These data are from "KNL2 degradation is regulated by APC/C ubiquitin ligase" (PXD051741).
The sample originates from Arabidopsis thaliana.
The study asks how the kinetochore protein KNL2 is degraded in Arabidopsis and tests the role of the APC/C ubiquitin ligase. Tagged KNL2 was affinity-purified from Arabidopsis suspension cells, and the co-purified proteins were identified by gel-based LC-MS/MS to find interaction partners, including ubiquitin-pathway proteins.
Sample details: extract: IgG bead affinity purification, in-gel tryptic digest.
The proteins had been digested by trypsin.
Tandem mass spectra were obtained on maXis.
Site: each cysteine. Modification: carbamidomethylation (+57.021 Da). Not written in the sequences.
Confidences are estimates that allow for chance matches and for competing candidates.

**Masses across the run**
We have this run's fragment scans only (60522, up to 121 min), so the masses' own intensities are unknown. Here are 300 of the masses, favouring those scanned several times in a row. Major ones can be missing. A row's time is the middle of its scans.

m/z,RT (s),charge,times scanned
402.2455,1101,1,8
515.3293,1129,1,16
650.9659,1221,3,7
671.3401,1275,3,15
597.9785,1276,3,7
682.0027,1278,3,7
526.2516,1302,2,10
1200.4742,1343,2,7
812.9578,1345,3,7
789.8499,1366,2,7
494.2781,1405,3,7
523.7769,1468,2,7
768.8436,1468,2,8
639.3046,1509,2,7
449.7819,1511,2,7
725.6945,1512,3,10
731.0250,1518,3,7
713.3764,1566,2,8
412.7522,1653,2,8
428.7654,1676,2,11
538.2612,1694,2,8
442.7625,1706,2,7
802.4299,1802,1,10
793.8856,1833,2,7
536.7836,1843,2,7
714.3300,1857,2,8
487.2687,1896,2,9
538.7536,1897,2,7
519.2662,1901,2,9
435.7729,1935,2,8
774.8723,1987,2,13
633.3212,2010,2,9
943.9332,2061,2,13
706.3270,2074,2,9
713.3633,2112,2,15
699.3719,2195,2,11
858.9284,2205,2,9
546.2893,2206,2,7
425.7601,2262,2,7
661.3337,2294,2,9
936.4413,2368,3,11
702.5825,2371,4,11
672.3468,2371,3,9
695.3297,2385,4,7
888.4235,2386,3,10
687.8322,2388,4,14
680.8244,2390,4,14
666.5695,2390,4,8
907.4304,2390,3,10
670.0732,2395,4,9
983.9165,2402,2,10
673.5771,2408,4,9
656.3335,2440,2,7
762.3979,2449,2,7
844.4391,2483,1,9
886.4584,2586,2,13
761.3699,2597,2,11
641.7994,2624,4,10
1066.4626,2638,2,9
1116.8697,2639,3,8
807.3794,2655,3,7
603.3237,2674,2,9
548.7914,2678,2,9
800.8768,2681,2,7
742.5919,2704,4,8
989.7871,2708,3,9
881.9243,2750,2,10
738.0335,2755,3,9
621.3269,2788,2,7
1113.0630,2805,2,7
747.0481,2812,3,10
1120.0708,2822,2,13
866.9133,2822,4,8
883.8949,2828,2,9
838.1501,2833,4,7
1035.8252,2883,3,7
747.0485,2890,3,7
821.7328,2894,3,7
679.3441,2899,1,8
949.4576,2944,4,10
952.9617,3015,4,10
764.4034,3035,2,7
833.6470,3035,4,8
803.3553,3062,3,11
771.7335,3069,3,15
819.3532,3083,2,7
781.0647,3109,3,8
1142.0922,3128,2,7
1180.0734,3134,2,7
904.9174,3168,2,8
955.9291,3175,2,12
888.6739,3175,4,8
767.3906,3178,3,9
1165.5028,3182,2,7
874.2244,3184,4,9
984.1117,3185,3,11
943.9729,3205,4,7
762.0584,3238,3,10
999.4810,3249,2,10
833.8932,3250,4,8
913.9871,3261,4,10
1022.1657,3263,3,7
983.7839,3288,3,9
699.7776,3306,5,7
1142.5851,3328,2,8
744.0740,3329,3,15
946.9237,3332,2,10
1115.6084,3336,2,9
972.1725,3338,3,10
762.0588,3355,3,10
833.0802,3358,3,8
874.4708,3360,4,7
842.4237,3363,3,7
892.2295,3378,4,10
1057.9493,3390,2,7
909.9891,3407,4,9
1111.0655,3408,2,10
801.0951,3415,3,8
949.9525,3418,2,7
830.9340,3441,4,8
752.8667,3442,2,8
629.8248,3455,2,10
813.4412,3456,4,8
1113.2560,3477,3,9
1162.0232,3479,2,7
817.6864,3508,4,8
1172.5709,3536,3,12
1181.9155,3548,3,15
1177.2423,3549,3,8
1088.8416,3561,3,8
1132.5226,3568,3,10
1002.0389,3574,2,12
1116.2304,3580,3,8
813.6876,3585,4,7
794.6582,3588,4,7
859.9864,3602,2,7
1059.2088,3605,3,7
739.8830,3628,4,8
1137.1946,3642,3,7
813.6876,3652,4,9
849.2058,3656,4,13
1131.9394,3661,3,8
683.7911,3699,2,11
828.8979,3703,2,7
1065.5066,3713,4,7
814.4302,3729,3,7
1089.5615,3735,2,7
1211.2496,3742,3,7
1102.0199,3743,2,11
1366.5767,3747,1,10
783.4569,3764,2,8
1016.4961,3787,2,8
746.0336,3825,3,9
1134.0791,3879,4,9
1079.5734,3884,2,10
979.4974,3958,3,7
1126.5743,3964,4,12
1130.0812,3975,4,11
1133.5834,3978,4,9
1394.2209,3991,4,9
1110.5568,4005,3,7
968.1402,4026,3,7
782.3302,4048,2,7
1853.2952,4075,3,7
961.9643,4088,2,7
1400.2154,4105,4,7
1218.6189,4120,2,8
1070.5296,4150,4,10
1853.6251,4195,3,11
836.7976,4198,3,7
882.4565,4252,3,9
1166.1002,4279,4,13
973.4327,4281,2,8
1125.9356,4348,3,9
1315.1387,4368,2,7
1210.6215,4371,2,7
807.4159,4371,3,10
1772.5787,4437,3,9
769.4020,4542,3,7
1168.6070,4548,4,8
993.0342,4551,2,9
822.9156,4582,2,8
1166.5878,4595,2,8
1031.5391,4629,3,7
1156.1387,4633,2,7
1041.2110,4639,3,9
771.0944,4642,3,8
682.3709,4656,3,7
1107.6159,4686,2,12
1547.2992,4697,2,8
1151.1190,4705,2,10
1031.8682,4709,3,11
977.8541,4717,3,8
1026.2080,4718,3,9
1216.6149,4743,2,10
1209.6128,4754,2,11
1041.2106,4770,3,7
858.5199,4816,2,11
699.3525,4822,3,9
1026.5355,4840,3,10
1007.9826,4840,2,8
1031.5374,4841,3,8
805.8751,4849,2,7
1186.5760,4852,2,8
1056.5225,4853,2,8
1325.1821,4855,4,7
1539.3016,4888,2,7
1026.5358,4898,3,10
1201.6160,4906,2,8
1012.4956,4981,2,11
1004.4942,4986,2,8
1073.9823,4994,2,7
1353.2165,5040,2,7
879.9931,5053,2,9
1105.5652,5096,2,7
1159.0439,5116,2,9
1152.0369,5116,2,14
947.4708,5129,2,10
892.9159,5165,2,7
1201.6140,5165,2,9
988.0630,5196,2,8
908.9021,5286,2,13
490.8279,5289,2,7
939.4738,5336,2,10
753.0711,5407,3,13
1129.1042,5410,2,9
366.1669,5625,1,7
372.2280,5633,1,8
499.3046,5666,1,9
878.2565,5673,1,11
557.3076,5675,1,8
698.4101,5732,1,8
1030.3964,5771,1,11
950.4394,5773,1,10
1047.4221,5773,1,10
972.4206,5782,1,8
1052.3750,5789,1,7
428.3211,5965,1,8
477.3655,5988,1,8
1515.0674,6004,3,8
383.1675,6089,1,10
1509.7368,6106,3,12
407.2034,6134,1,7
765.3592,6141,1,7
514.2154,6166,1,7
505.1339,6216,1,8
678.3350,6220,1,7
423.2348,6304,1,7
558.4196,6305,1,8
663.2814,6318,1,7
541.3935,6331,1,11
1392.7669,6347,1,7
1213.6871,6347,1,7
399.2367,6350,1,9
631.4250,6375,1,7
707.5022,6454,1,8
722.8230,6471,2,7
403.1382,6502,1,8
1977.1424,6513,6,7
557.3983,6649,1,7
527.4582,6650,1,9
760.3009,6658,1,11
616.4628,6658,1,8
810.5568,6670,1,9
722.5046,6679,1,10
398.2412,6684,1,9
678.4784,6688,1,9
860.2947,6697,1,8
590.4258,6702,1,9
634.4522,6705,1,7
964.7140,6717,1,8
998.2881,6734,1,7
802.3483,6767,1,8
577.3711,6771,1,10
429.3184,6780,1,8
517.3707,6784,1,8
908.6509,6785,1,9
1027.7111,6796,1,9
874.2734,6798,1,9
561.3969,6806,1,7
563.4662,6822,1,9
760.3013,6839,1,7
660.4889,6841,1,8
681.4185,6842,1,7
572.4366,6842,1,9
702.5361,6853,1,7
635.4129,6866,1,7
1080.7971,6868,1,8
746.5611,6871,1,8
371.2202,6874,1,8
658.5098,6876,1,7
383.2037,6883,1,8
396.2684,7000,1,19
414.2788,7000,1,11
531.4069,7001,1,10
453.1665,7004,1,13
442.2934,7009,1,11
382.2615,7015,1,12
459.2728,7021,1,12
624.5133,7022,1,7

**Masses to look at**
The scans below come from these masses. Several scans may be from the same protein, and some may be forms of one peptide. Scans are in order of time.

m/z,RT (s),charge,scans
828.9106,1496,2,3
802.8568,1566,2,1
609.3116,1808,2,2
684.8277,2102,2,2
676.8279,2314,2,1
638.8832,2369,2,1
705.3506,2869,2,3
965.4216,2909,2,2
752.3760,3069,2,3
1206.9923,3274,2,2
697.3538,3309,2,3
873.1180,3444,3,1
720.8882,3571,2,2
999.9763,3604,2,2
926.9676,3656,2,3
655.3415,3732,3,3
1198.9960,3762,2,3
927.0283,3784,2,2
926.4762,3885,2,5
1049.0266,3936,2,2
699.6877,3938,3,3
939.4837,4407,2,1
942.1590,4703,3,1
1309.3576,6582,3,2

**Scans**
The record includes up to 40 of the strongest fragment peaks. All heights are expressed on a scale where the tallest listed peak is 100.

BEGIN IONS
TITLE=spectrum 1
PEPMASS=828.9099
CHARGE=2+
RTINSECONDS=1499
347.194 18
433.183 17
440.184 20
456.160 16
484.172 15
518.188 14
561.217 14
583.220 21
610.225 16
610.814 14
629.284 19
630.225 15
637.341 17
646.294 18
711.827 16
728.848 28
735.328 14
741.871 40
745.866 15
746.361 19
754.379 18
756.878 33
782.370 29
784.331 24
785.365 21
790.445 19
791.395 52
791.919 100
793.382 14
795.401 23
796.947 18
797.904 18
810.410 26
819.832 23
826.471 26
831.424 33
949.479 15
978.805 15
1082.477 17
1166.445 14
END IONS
Suggested sequence: none found

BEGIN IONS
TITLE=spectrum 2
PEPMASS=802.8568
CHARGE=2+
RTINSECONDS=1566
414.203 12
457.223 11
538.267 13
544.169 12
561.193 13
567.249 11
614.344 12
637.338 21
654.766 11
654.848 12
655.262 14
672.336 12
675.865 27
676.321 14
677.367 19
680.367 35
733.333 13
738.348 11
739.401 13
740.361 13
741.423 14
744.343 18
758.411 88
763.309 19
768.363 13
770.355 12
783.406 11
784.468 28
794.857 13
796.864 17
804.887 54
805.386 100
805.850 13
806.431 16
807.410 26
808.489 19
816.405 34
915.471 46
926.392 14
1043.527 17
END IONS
Suggested sequence: [+26.0157]-EGDSM[+15.9949]QVDSPAAVEK
Match probability: 30%
Alternatives: something unlisted, probability 70%
Source protein: 26S proteasome non-ATPase regulatory subunit 1 homolog A (RPN2A, O48844), if the peptide is right
Annotated peaks:
b5-H2O: 544.17
y6: 614.34
y8: 816.41
y9: 915.47
y10: 1043.53

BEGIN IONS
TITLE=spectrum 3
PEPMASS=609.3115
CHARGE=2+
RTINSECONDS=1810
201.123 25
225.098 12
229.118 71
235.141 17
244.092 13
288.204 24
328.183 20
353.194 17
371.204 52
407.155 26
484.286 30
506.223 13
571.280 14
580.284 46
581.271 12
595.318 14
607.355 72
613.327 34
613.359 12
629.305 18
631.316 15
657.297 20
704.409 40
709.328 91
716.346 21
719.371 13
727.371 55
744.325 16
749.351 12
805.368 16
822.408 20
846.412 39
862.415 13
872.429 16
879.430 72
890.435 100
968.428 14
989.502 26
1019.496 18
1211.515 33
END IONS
Suggested sequence: DLVYNELHSK
Match probability: 99%
Source protein: Cullin-1 (CUL1, Q94AH6)
Annotated peaks:
a2: 201.12
b2: 229.12
b3: 328.18
y3-H2O: 353.19
y3: 371.20
int. YNE: 407.16
y4: 484.29
y5-H2O: 595.32
y5: 613.33
y6: 727.37
y7-H2O: 872.43
y7: 890.44
y8: 989.50
Probably co-isolated: DGYGIEYQNR/2 at m/z 607.77, with b5 506.22, y4 580.28, y5 709.33, y6 822.41, y7 879.43

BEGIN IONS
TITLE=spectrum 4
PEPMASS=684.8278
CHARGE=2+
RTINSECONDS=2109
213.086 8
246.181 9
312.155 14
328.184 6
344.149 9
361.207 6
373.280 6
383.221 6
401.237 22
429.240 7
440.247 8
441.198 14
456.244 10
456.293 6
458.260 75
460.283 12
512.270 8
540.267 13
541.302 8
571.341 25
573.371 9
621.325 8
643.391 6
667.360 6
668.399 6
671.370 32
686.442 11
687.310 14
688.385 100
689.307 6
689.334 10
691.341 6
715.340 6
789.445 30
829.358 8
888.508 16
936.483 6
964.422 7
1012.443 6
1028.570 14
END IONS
Suggested sequence: M[+15.9949]EGM[+15.9949]VTDLTLAR
Match probability: 90%
Source protein: Cullin-1 (CUL1, Q94AH6)
Annotated peaks:
b2-CH4SO: 213.09
y4: 460.28
y5: 573.37
y6-NH3: 671.37
y6: 688.39
y7: 789.45
y8: 888.51
y10-CH4SO: 1028.57

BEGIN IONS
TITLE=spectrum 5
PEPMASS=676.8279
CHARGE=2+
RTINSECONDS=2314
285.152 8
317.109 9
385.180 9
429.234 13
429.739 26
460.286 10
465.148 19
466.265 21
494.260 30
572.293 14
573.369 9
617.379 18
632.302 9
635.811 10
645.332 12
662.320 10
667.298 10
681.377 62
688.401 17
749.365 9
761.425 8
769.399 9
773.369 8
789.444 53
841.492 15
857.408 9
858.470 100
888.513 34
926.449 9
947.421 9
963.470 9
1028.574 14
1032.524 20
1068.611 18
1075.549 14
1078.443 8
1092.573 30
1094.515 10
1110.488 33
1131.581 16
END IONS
Compared with scan 4, this peptide measures about 16.00 Da lighter. The peaks in common include that scan's y4, y5, y6, y7 and y8.
Suggested sequence: MEGM[+15.9949]VTDLTLAR
Match probability: 95%
Source protein: Cullin-1 (CUL1, Q94AH6)
Annotated peaks:
int. VTDL: 429.23
y4: 460.29
b4: 465.15
y5: 573.37
y6: 688.40
y7: 789.44
y8: 888.51
y10-CH4SO: 1028.57
y10-NH3: 1075.55
y10: 1092.57

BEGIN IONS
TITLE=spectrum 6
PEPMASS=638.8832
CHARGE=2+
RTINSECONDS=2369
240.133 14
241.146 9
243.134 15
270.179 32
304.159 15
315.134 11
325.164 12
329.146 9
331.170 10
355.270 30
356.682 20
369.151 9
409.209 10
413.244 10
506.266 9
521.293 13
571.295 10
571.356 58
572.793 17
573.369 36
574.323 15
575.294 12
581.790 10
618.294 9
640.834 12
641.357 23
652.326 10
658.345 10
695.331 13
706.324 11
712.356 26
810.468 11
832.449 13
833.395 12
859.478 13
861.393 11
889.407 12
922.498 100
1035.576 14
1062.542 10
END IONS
Suggested sequence: IKIPLPPVDER
Match probability: 90%
Source protein: Cullin-1 (CUL1, Q94AH6)
Annotated peaks:
y2: 304.16
b3: 355.27
y6++: 356.68
y6-NH3: 695.33
y6: 712.36
y8: 922.50
y9: 1035.58

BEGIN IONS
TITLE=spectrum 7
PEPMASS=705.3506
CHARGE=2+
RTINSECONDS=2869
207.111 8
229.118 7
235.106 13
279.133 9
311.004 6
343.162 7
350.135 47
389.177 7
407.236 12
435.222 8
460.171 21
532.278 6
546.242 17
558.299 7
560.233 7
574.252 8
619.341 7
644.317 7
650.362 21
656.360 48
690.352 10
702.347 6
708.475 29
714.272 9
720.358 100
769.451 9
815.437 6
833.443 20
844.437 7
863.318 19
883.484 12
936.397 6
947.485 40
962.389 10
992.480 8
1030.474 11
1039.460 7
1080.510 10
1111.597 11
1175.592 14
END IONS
Suggested sequence: SFDINLPSEM[+15.9949]IK
Match probability: 99%
Source protein: Cullin-1 (CUL1, Q94AH6)
Annotated peaks:
a2: 207.11
int. DI: 229.12
b2: 235.11
int. DIN: 343.16
b3: 350.14
y3: 407.24
b5-NH3: 560.23
int. PSEM[+15.9949]I: 574.25
y6-CH4SO: 656.36
b6: 690.35
y6-H2O: 702.35
y6: 720.36
y7-H2O: 815.44
y7: 833.44
y8-CH4SO: 883.48
y8: 947.49
y10-CH4SO: 1111.60
y10: 1175.59

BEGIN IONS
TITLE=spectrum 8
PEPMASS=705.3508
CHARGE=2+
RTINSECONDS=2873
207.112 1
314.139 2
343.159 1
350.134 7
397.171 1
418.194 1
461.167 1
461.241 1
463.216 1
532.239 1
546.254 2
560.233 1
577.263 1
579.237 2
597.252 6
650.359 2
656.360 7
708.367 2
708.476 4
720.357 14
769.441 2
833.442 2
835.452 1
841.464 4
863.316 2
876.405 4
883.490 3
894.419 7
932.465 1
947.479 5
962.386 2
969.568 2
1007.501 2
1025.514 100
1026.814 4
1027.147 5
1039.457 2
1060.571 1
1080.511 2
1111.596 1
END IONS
The same precursor as scan 7 and at about the same time. Recurring here: scan 7's b3, y6, y7 and y8.
Suggested sequence: SFDINLPSEM[+15.9949]IK
Match probability: 90%
Source protein: Cullin-1 (CUL1, Q94AH6)
Annotated peaks:
a2: 207.11
b3: 350.13
b4: 463.22
b5-NH3: 560.23
b5: 577.26
y6-CH4SO: 656.36
y6: 720.36
y7-CH4SO: 769.44
y7: 833.44
y8-CH4SO: 883.49
y8: 947.48
y9: 1060.57
y10-CH4SO: 1111.60

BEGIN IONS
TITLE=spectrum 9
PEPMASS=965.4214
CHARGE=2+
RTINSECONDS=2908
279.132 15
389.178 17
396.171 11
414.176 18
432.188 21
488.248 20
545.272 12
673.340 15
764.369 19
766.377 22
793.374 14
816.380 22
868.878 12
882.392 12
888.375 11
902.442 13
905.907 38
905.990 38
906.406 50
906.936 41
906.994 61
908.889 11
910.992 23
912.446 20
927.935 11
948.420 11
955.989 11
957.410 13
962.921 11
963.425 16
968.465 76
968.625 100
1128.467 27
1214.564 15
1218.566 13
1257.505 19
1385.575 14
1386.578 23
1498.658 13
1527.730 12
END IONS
Suggested sequence: ASSWIQEDSCPDYMLK
Match probability: 90%
Source protein: Cullin-1 (CUL1, Q94AH6)
Annotated peaks:
b4-H2O: 414.18
b4: 432.19
b5: 545.27
b6: 673.34
y6: 766.38
y9: 1128.47
y10: 1257.51
y11: 1385.58
y12: 1498.66

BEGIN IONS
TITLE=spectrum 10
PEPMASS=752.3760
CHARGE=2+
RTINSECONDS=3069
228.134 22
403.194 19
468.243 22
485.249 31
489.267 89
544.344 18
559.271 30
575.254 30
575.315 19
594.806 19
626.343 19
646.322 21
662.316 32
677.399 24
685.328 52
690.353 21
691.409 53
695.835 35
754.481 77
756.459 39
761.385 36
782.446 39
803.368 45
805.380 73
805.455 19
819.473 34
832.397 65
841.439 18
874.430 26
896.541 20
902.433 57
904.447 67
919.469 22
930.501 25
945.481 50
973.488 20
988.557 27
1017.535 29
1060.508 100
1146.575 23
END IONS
Suggested sequence: ISDKDLFAEFYR
Match probability: 99%
Source protein: Cullin-1 (CUL1, Q94AH6) (or a close relative)
Annotated peaks:
y3: 485.25
b5: 559.27
y9++: 594.81
y5: 685.33
y11++: 695.84
y6: 832.40
y7: 945.48
y8: 1060.51

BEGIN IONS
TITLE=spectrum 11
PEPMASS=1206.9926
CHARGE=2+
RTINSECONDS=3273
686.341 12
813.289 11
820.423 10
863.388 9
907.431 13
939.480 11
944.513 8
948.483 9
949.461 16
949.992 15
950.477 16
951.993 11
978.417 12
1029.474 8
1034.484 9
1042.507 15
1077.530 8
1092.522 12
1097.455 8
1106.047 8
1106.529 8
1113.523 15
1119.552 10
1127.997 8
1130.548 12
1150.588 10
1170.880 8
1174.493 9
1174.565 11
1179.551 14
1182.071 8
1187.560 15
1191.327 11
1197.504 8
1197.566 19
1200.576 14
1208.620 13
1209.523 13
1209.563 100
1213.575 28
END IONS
Suggested sequence: YEEDFESFM[+15.9949]LQDTSSYYSR
Match probability: 60%
Alternatives: something unlisted, probability 40%
Source protein: Cullin-1 (CUL1, Q94AH6), if the peptide is right
Annotated peaks:
b6: 813.29
y7: 863.39
y8: 978.42

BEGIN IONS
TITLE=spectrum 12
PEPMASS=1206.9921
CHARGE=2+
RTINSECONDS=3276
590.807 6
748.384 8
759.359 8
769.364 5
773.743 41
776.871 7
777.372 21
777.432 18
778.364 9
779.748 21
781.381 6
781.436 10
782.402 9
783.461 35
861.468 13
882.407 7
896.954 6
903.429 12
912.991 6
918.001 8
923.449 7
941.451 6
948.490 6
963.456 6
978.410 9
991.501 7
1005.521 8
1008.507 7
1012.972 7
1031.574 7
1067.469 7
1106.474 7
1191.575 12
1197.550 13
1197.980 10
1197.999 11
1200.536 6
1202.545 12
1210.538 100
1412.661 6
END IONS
Suggested sequence: YEEDFESFM[+15.9949]LQDTSSYYSR
Match probability: 60%
Alternatives: something unlisted, probability 40%
Source protein: Cullin-1 (CUL1, Q94AH6), if the peptide is right
Annotated peaks:
y8: 978.41
y9: 1106.47
precursor-H2O++: 1197.98
y10-NH3: 1202.55

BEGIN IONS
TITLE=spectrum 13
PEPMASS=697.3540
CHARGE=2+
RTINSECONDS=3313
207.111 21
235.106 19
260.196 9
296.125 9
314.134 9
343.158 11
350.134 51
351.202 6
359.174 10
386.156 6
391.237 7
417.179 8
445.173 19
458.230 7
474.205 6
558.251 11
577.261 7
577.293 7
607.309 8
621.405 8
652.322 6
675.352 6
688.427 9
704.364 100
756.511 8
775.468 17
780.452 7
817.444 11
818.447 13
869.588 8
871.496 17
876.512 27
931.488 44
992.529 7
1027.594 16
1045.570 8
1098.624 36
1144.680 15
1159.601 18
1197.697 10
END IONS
Against scan 7, this peptide measures about 15.99 Da lighter. Shared peaks include scan 7's b2 and b3. Moved by the same mass: that scan's y3 to 391.24, y6 to 704.36, y7 to 817.44, y8 to 931.49, y10 to 1159.60.
Suggested sequence: SFDINLPSEMIK
Match probability: 99%
Source protein: Cullin-1 (CUL1, Q94AH6)
Annotated peaks:
a2: 207.11
b2: 235.11
y2: 260.20
int. PSE-H2O: 296.13
int. PSE: 314.13
int. DIN: 343.16
b3: 350.13
y3: 391.24
int. PSEM: 445.17
b5: 577.26
y5: 607.31
y6: 704.36
y7: 817.44
y8: 931.49
y10: 1159.60

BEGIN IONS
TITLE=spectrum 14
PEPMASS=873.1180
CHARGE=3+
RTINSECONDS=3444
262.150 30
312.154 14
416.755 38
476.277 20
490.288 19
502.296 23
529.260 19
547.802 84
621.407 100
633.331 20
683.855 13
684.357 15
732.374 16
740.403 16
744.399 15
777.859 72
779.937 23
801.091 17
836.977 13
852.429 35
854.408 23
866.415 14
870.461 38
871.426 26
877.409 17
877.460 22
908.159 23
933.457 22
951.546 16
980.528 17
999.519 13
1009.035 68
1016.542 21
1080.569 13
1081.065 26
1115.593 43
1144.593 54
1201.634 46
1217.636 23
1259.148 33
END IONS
Suggested sequence: DTLGAEAVNLVAGEKPADVYSGIATR
Match probability: 60%
Alternatives: something unlisted, probability 40%
Source protein: DNA-directed RNA polymerase 2, chloroplastic/mitochondrial (RPOT2, Q9LFV6), if the peptide is right
Annotated peaks:
b3-H2O: 312.15
y14++: 732.37
y24+++: 801.09
b9: 871.43
y19++: 980.53
y21++: 1080.57
y21++ isotope: 1081.07
y23++: 1144.59

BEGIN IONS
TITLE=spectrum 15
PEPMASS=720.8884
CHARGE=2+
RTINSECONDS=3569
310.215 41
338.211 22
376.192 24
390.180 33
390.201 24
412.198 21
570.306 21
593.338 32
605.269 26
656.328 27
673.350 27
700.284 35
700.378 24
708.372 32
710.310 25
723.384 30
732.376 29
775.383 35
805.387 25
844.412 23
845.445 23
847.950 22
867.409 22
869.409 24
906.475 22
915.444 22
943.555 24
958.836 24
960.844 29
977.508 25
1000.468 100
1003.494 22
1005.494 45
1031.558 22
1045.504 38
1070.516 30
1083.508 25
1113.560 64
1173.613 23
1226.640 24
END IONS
Suggested sequence: ITIIYEDFLSAR
Match probability: 90%
Source protein: Conserved oligomeric Golgi complex subunit 1 (COG1, Q9FFF3)
Annotated peaks:
b3-H2O: 310.22
y5: 593.34
y6: 708.37
b8-H2O: 977.51
y8: 1000.47
y9: 1113.56
y10: 1226.64

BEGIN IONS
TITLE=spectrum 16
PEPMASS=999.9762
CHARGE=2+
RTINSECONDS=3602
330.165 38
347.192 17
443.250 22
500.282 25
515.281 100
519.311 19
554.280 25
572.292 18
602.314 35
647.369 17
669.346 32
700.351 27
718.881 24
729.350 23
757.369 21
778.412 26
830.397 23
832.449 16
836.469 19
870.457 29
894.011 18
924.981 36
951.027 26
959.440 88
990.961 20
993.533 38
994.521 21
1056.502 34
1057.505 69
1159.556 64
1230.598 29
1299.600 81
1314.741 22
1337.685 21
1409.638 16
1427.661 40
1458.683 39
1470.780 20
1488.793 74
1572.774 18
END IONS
Suggested sequence: TIDLEQGWDYMQTGITK
Match probability: 99%
Source protein: Cullin-1 (CUL1, Q94AH6)
Annotated peaks:
b3: 330.17
b4: 443.25
y5: 519.31
b5-H2O: 554.28
b5: 572.29
y6: 647.37
b6: 700.35
b7: 757.37
y7: 778.41
y9: 1056.50
y11: 1299.60
y12: 1427.66

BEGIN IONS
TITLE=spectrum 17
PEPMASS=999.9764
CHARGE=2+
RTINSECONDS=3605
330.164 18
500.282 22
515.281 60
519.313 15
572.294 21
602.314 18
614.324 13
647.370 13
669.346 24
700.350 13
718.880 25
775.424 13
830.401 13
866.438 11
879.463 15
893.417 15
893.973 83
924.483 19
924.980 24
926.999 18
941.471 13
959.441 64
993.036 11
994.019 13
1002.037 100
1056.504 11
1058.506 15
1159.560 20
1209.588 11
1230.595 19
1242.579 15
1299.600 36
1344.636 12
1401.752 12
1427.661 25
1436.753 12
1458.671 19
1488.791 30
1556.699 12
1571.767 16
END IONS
Same precursor as scan 16 and at about the same time. Recurring here: scan 16's b3, b5, b6, y5, y6, y9, y11 and y12.
Suggested sequence: TIDLEQGWDYMQTGITK
Match probability: 99%
Source protein: Cullin-1 (CUL1, Q94AH6)
Annotated peaks:
b3: 330.16
y5: 519.31
b5: 572.29
y6: 647.37
b6: 700.35
y8: 941.47
y9: 1056.50
y10: 1242.58
y11: 1299.60
y12: 1427.66
y13: 1556.70

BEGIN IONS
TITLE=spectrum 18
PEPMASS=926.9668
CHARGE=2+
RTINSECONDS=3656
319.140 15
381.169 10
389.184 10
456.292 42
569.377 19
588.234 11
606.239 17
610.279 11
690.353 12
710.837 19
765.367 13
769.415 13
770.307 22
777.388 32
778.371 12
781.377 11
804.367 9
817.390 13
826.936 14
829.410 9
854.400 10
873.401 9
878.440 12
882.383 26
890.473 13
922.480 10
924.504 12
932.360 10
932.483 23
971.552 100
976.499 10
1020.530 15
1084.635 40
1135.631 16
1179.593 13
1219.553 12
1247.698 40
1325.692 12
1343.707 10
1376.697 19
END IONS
Suggested sequence: EAFEEYIN[+0.9840]STVLPALR
Match probability: 85%
Alternatives: something unlisted, probability 15%
Source protein: Cullin-1 (CUL1, Q94AH6)
Annotated peaks:
y4: 456.29
y5: 569.38
b5-H2O: 588.23
b5: 606.24
y14++: 826.94
b7: 882.38
y9: 971.55
y10: 1084.64
y11: 1247.70

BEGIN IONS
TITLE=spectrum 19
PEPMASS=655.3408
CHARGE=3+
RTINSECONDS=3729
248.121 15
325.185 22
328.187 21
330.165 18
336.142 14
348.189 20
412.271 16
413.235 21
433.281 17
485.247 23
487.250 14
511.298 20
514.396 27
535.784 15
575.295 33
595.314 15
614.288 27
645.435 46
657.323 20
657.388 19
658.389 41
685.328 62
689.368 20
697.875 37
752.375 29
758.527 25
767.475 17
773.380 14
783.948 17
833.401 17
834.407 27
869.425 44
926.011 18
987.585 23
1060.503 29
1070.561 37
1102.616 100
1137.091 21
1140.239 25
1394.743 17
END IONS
Against scan 10, this peptide measures about 460.26 Da heavier. Recurring here: scan 10's y3, y5 and y8.
Suggested sequence: LLAYISDKDLFAEFYR
Match probability: 90%
Source protein: Cullin-1 (CUL1, Q94AH6)
Annotated peaks:
int. LAY: 348.19
y3: 485.25
y4: 614.29
y5: 685.33
y12++: 752.38
y14++: 869.43
y8: 1060.50

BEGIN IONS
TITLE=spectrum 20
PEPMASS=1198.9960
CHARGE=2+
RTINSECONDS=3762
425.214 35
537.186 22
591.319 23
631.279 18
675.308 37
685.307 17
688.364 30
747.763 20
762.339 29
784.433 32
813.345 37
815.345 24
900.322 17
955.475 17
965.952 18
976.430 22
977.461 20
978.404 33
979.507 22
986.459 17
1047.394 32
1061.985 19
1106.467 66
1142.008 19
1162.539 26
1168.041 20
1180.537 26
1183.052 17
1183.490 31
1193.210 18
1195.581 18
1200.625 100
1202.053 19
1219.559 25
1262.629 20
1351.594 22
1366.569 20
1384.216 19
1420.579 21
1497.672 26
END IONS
Suggested sequence: YEEDFESFMLQDTSSYYSR
Match probability: 99%
Source protein: Cullin-1 (CUL1, Q94AH6)
Annotated peaks:
y3: 425.21
b4: 537.19
y5: 675.31
y6: 762.34
b7: 900.32
y8: 978.40
b8: 1047.39
y9: 1106.47
y10: 1219.56
y12: 1497.67

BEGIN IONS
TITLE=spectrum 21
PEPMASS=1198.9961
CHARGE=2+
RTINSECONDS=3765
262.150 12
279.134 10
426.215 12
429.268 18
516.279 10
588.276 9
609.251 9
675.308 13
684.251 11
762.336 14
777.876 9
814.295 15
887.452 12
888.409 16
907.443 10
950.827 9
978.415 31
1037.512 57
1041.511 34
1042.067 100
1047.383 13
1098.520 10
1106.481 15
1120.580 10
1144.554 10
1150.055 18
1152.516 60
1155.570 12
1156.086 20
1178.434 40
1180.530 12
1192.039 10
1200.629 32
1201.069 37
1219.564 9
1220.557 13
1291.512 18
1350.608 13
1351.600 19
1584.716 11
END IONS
The same precursor as scan 20 and at about the same time. Recurring here: that scan's b8, y5, y6, y8, y9 and y10.
Suggested sequence: YEEDFESFMLQDTSSYYSR
Match probability: 99%
Source protein: Cullin-1 (CUL1, Q94AH6)
Annotated peaks:
y2: 262.15
y4: 588.28
y5: 675.31
b5: 684.25
y6: 762.34
y8: 978.42
b8: 1047.38
y9: 1106.48
b9: 1178.43
y10: 1219.56
y10 isotope: 1220.56
b10: 1291.51
y11: 1350.61
y11 isotope: 1351.60
y13: 1584.72

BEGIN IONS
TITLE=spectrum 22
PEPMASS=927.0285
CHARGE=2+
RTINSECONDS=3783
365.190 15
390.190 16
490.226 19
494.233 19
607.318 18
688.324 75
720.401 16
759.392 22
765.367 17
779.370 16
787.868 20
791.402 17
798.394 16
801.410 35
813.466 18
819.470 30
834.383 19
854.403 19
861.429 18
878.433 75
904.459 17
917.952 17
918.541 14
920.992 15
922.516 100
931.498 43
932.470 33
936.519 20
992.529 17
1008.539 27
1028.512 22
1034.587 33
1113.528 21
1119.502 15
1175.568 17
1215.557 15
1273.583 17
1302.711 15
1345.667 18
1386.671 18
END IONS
Suggested sequence: VQHELLVVFASQLLEK
Match probability: 90%
Source protein: Cullin-1 (CUL1, Q94AH6)
Annotated peaks:
b3: 365.19
b4: 494.23
b5: 607.32
b6: 720.40
y14++: 813.47
b7: 819.47
b8: 918.54
y9: 1034.59

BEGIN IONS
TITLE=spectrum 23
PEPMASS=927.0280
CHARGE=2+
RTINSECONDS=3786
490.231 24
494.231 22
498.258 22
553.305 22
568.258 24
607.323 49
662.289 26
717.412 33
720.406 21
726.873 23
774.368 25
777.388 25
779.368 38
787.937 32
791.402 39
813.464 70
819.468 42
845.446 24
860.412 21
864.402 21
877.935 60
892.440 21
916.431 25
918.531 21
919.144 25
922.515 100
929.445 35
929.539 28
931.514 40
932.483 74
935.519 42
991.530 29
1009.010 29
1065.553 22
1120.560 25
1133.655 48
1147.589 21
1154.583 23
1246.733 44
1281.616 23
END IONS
Same precursor as scan 22 and at about the same time. Recurring here: that scan's b4, b5, b6, b7, b8 and y14++.
Suggested sequence: VQHELLVVFASQLLEK
Match probability: 90%
Source protein: Cullin-1 (CUL1, Q94AH6)
Annotated peaks:
b4: 494.23
b5: 607.32
y6: 717.41
b6: 720.41
y14++: 813.46
b7: 819.47
b8: 918.53
y8: 935.52
y10: 1133.66
y11: 1246.73

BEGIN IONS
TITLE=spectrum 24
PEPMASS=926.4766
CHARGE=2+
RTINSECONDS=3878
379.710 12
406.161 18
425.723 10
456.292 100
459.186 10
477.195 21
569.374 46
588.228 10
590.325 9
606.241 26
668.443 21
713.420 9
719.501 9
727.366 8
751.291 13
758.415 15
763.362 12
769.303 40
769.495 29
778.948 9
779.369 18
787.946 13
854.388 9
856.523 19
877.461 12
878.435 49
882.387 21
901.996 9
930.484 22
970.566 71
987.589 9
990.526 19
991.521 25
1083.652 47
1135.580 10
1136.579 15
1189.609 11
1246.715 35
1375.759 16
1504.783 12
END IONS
Compared with scan 18, this peptide measures about 0.98 Da lighter. Shared peaks include scan 18's b5, b7, y4 and y5. Moved by the same mass: that scan's y9 to 970.57, y10 to 1083.65, y11 to 1246.72.
Suggested sequence: EAFEEYINSTVLPALR
Match probability: 99%
Source protein: Cullin-1 (CUL1, Q94AH6)
Annotated peaks:
int. FEE: 406.16
y4: 456.29
b4-H2O: 459.19
b4: 477.20
y5: 569.37
b5-H2O: 588.23
b5: 606.24
y6: 668.44
b6-H2O: 751.29
b6: 769.30
y7: 769.50
a7: 854.39
y8: 856.52
b7: 882.39
y9: 970.57
y10: 1083.65
y11: 1246.72
y12: 1375.76
y13: 1504.78

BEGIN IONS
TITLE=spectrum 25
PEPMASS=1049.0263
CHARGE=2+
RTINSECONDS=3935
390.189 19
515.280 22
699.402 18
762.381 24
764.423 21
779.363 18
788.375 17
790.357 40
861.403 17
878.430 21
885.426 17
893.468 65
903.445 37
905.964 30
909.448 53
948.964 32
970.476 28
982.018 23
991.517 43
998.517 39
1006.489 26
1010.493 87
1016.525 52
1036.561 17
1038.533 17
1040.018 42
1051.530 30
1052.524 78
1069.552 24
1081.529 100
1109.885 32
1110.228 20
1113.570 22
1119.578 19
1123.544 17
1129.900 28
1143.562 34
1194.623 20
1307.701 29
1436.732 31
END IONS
Suggested sequence: TVAGSSSAELLATFCDNILK
Match probability: 90%
Source protein: Cullin-1 (CUL1, Q94AH6)
Annotated peaks:
y6: 762.38
b9: 790.36
b10-H2O: 885.43
b10: 903.45
y7: 909.45
y18++: 948.96
y19++: 998.52
y8: 1010.49
b11: 1016.53
precursor-H2O++: 1040.02
b12-H2O: 1069.55
y9: 1081.53
y10: 1194.62
y11: 1307.70
y12: 1436.73

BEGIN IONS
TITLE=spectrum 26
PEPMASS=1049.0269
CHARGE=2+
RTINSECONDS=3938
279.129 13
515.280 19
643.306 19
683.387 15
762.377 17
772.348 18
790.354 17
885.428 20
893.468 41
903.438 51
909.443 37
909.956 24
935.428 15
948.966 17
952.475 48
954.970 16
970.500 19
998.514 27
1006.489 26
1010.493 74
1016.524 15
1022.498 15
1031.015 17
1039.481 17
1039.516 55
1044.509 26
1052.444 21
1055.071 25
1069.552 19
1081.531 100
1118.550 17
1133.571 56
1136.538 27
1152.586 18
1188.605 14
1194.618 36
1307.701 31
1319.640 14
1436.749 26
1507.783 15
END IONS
The same precursor as scan 25 and at about the same time. Shared peaks include that scan's y7, y8, y9, y10, y11, y12, y18++ and y19++.
Suggested sequence: TVAGSSSAELLATFCDNILK
Match probability: 99%
Source protein: Cullin-1 (CUL1, Q94AH6)
Annotated peaks:
b8-H2O: 643.31
y6: 762.38
b9-H2O: 772.35
b9: 790.35
b10-H2O: 885.43
b10: 903.44
y7: 909.44
y18++: 948.97
y19++: 998.51
y8: 1010.49
b11: 1016.52
b12-H2O: 1069.55
y9: 1081.53
b13: 1188.61
y10: 1194.62
y11: 1307.70
y12: 1436.75
y13: 1507.78

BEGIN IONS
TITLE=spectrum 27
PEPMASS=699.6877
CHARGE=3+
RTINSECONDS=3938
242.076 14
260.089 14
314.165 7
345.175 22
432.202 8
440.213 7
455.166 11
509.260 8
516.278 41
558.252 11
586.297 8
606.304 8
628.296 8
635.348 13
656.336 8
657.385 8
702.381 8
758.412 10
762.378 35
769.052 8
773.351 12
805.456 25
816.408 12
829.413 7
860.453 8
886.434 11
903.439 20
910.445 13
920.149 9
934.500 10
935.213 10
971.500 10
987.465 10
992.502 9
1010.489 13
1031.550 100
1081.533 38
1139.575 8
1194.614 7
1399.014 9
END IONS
Same neutral mass as scan 26, at another charge and at about the same time. The peaks in common include that scan's b10, y6, y8, y9 and y10.
Suggested sequence: TVAGSSSAELLATFCDNILK
Match probability: 60%
Alternatives: something unlisted, probability 40%
Source protein: Cullin-1 (CUL1, Q94AH6), if the peptide is right
Annotated peaks:
y6: 762.38
b10: 903.44
y8: 1010.49
y9: 1081.53
y10: 1194.61

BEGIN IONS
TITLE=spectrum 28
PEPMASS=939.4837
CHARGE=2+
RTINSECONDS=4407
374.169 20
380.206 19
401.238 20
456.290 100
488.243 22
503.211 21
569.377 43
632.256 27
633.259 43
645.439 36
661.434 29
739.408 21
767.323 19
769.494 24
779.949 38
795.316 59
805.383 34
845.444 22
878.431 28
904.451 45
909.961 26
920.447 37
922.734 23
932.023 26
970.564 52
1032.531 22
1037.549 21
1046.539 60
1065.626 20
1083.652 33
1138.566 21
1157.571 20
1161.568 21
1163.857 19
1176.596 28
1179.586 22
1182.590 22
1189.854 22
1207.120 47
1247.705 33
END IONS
Against scan 24, the neutral mass is about 26.01 Da heavier. Recurring here: scan 24's y4, y5, y7, y9 and y10. Shifted by that mass: scan 24's b4 to 503.21, b5 to 632.26, b6 to 795.32.
Suggested sequence: [+26.0157]-EAFEEYINSTVLPALR
Match probability: 90%
Source protein: Cullin-1 (CUL1, Q94AH6)
Annotated peaks:
b3: 374.17
int. STVL: 401.24
y4: 456.29
b4: 503.21
y5: 569.38
b5: 632.26
a6: 767.32
y7: 769.49
b6: 795.32
y9: 970.56
y10-H2O: 1065.63
y10: 1083.65

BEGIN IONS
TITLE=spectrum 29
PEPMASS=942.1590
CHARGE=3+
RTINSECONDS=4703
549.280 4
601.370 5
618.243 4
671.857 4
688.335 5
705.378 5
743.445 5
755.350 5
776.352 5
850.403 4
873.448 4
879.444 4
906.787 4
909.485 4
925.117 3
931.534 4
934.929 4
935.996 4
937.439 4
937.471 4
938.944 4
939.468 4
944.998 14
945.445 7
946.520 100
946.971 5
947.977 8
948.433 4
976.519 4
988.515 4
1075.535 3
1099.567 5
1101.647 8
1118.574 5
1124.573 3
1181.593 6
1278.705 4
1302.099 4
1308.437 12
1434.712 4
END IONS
Suggested sequence: SVLYTDSAVAGEAAGISMGLLLVGTATEK
Match probability: 90%
Source protein: 26S proteasome non-ATPase regulatory subunit 1 homolog A (RPN2A, O48844)
Annotated peaks:
y5: 549.28
y7-NH3: 688.34
y7: 705.38
y19++: 909.49
y9: 931.53
y20-H2O++: 936.00
y20++: 945.00
y11: 1101.65
y25++: 1181.59

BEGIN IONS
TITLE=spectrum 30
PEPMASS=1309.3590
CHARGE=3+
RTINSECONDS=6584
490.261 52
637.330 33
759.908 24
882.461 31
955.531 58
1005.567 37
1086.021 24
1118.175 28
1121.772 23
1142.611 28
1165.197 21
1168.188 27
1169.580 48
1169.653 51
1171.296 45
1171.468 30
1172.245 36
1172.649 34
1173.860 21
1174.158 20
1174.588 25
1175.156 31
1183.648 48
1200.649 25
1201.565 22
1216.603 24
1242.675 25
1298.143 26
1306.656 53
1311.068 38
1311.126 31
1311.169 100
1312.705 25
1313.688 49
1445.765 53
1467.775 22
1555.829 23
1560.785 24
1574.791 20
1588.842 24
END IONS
Suggested sequence: LLDPGLGLGAYVDALTAVAVVDELDPEQVLELFLDSR
Match probability: 60%
Alternatives: something unlisted, probability 40%
Source protein: Conserved oligomeric Golgi complex subunit 1 (COG1, Q9FFF3), if the peptide is right
Annotated peaks:
y4: 490.26
y5: 637.33
b12: 1169.65
y12: 1445.77
y13: 1560.79

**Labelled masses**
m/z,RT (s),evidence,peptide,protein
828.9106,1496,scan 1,unassigned,-
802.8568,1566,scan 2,[+26.0157]-EGDSM[+15.9949]QVDSPAAVEK (only a guess),"RPN2A, if the peptide is right"
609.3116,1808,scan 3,DLVYNELHSK,CUL1
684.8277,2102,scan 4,M[+15.9949]EGM[+15.9949]VTDLTLAR,CUL1
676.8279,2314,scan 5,MEGM[+15.9949]VTDLTLAR,CUL1
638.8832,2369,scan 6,IKIPLPPVDER,CUL1
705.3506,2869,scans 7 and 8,SFDINLPSEM[+15.9949]IK,CUL1
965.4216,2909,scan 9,ASSWIQEDSCPDYMLK,CUL1
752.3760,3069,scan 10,ISDKDLFAEFYR,CUL1 (or a close relative)
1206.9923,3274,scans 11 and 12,YEEDFESFM[+15.9949]LQDTSSYYSR (uncertain),"CUL1, if the peptide is right"
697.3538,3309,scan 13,SFDINLPSEMIK,CUL1
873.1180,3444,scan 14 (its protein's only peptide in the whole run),DTLGAEAVNLVAGEKPADVYSGIATR (uncertain),"RPOT2, if the peptide is right (rests on one peptide)"
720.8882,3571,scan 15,ITIIYEDFLSAR,COG1
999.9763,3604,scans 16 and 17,TIDLEQGWDYMQTGITK,CUL1
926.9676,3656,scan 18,EAFEEYIN[+0.9840]STVLPALR,CUL1
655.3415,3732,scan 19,LLAYISDKDLFAEFYR,CUL1
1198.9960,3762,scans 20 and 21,YEEDFESFMLQDTSSYYSR,CUL1
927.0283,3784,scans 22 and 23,VQHELLVVFASQLLEK,CUL1
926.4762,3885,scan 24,EAFEEYINSTVLPALR,CUL1
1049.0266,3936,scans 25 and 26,TVAGSSSAELLATFCDNILK,CUL1
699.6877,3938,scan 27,TVAGSSSAELLATFCDNILK (uncertain),"CUL1, if the peptide is right"
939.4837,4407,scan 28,[+26.0157]-EAFEEYINSTVLPALR,CUL1
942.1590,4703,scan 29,SVLYTDSAVAGEAAGISMGLLLVGTATEK,RPN2A
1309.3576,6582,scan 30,LLDPGLGLGAYVDALTAVAVVDELDPEQVLELFLDSR (uncertain),"COG1, if the peptide is right"

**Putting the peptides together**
- Scans 3, 4, 5, 6, 7, 8, 9, 10, 13, 16, 17, 18, 19, 20, 21, 22, 23, 24, 25, 26 and 28: 12 peptides of Cullin-1 (CUL1, Q94AH6). These scans cover residues 5-21, 68-83, 138-147, 188-206, 208-223, 251-266, 378-397, 419-434, 471-482, 519-530 and 648-658 of its 738 residues. 1 of the peptides could also come from a close relative. Scans 11, 12 and 27 may belong here too.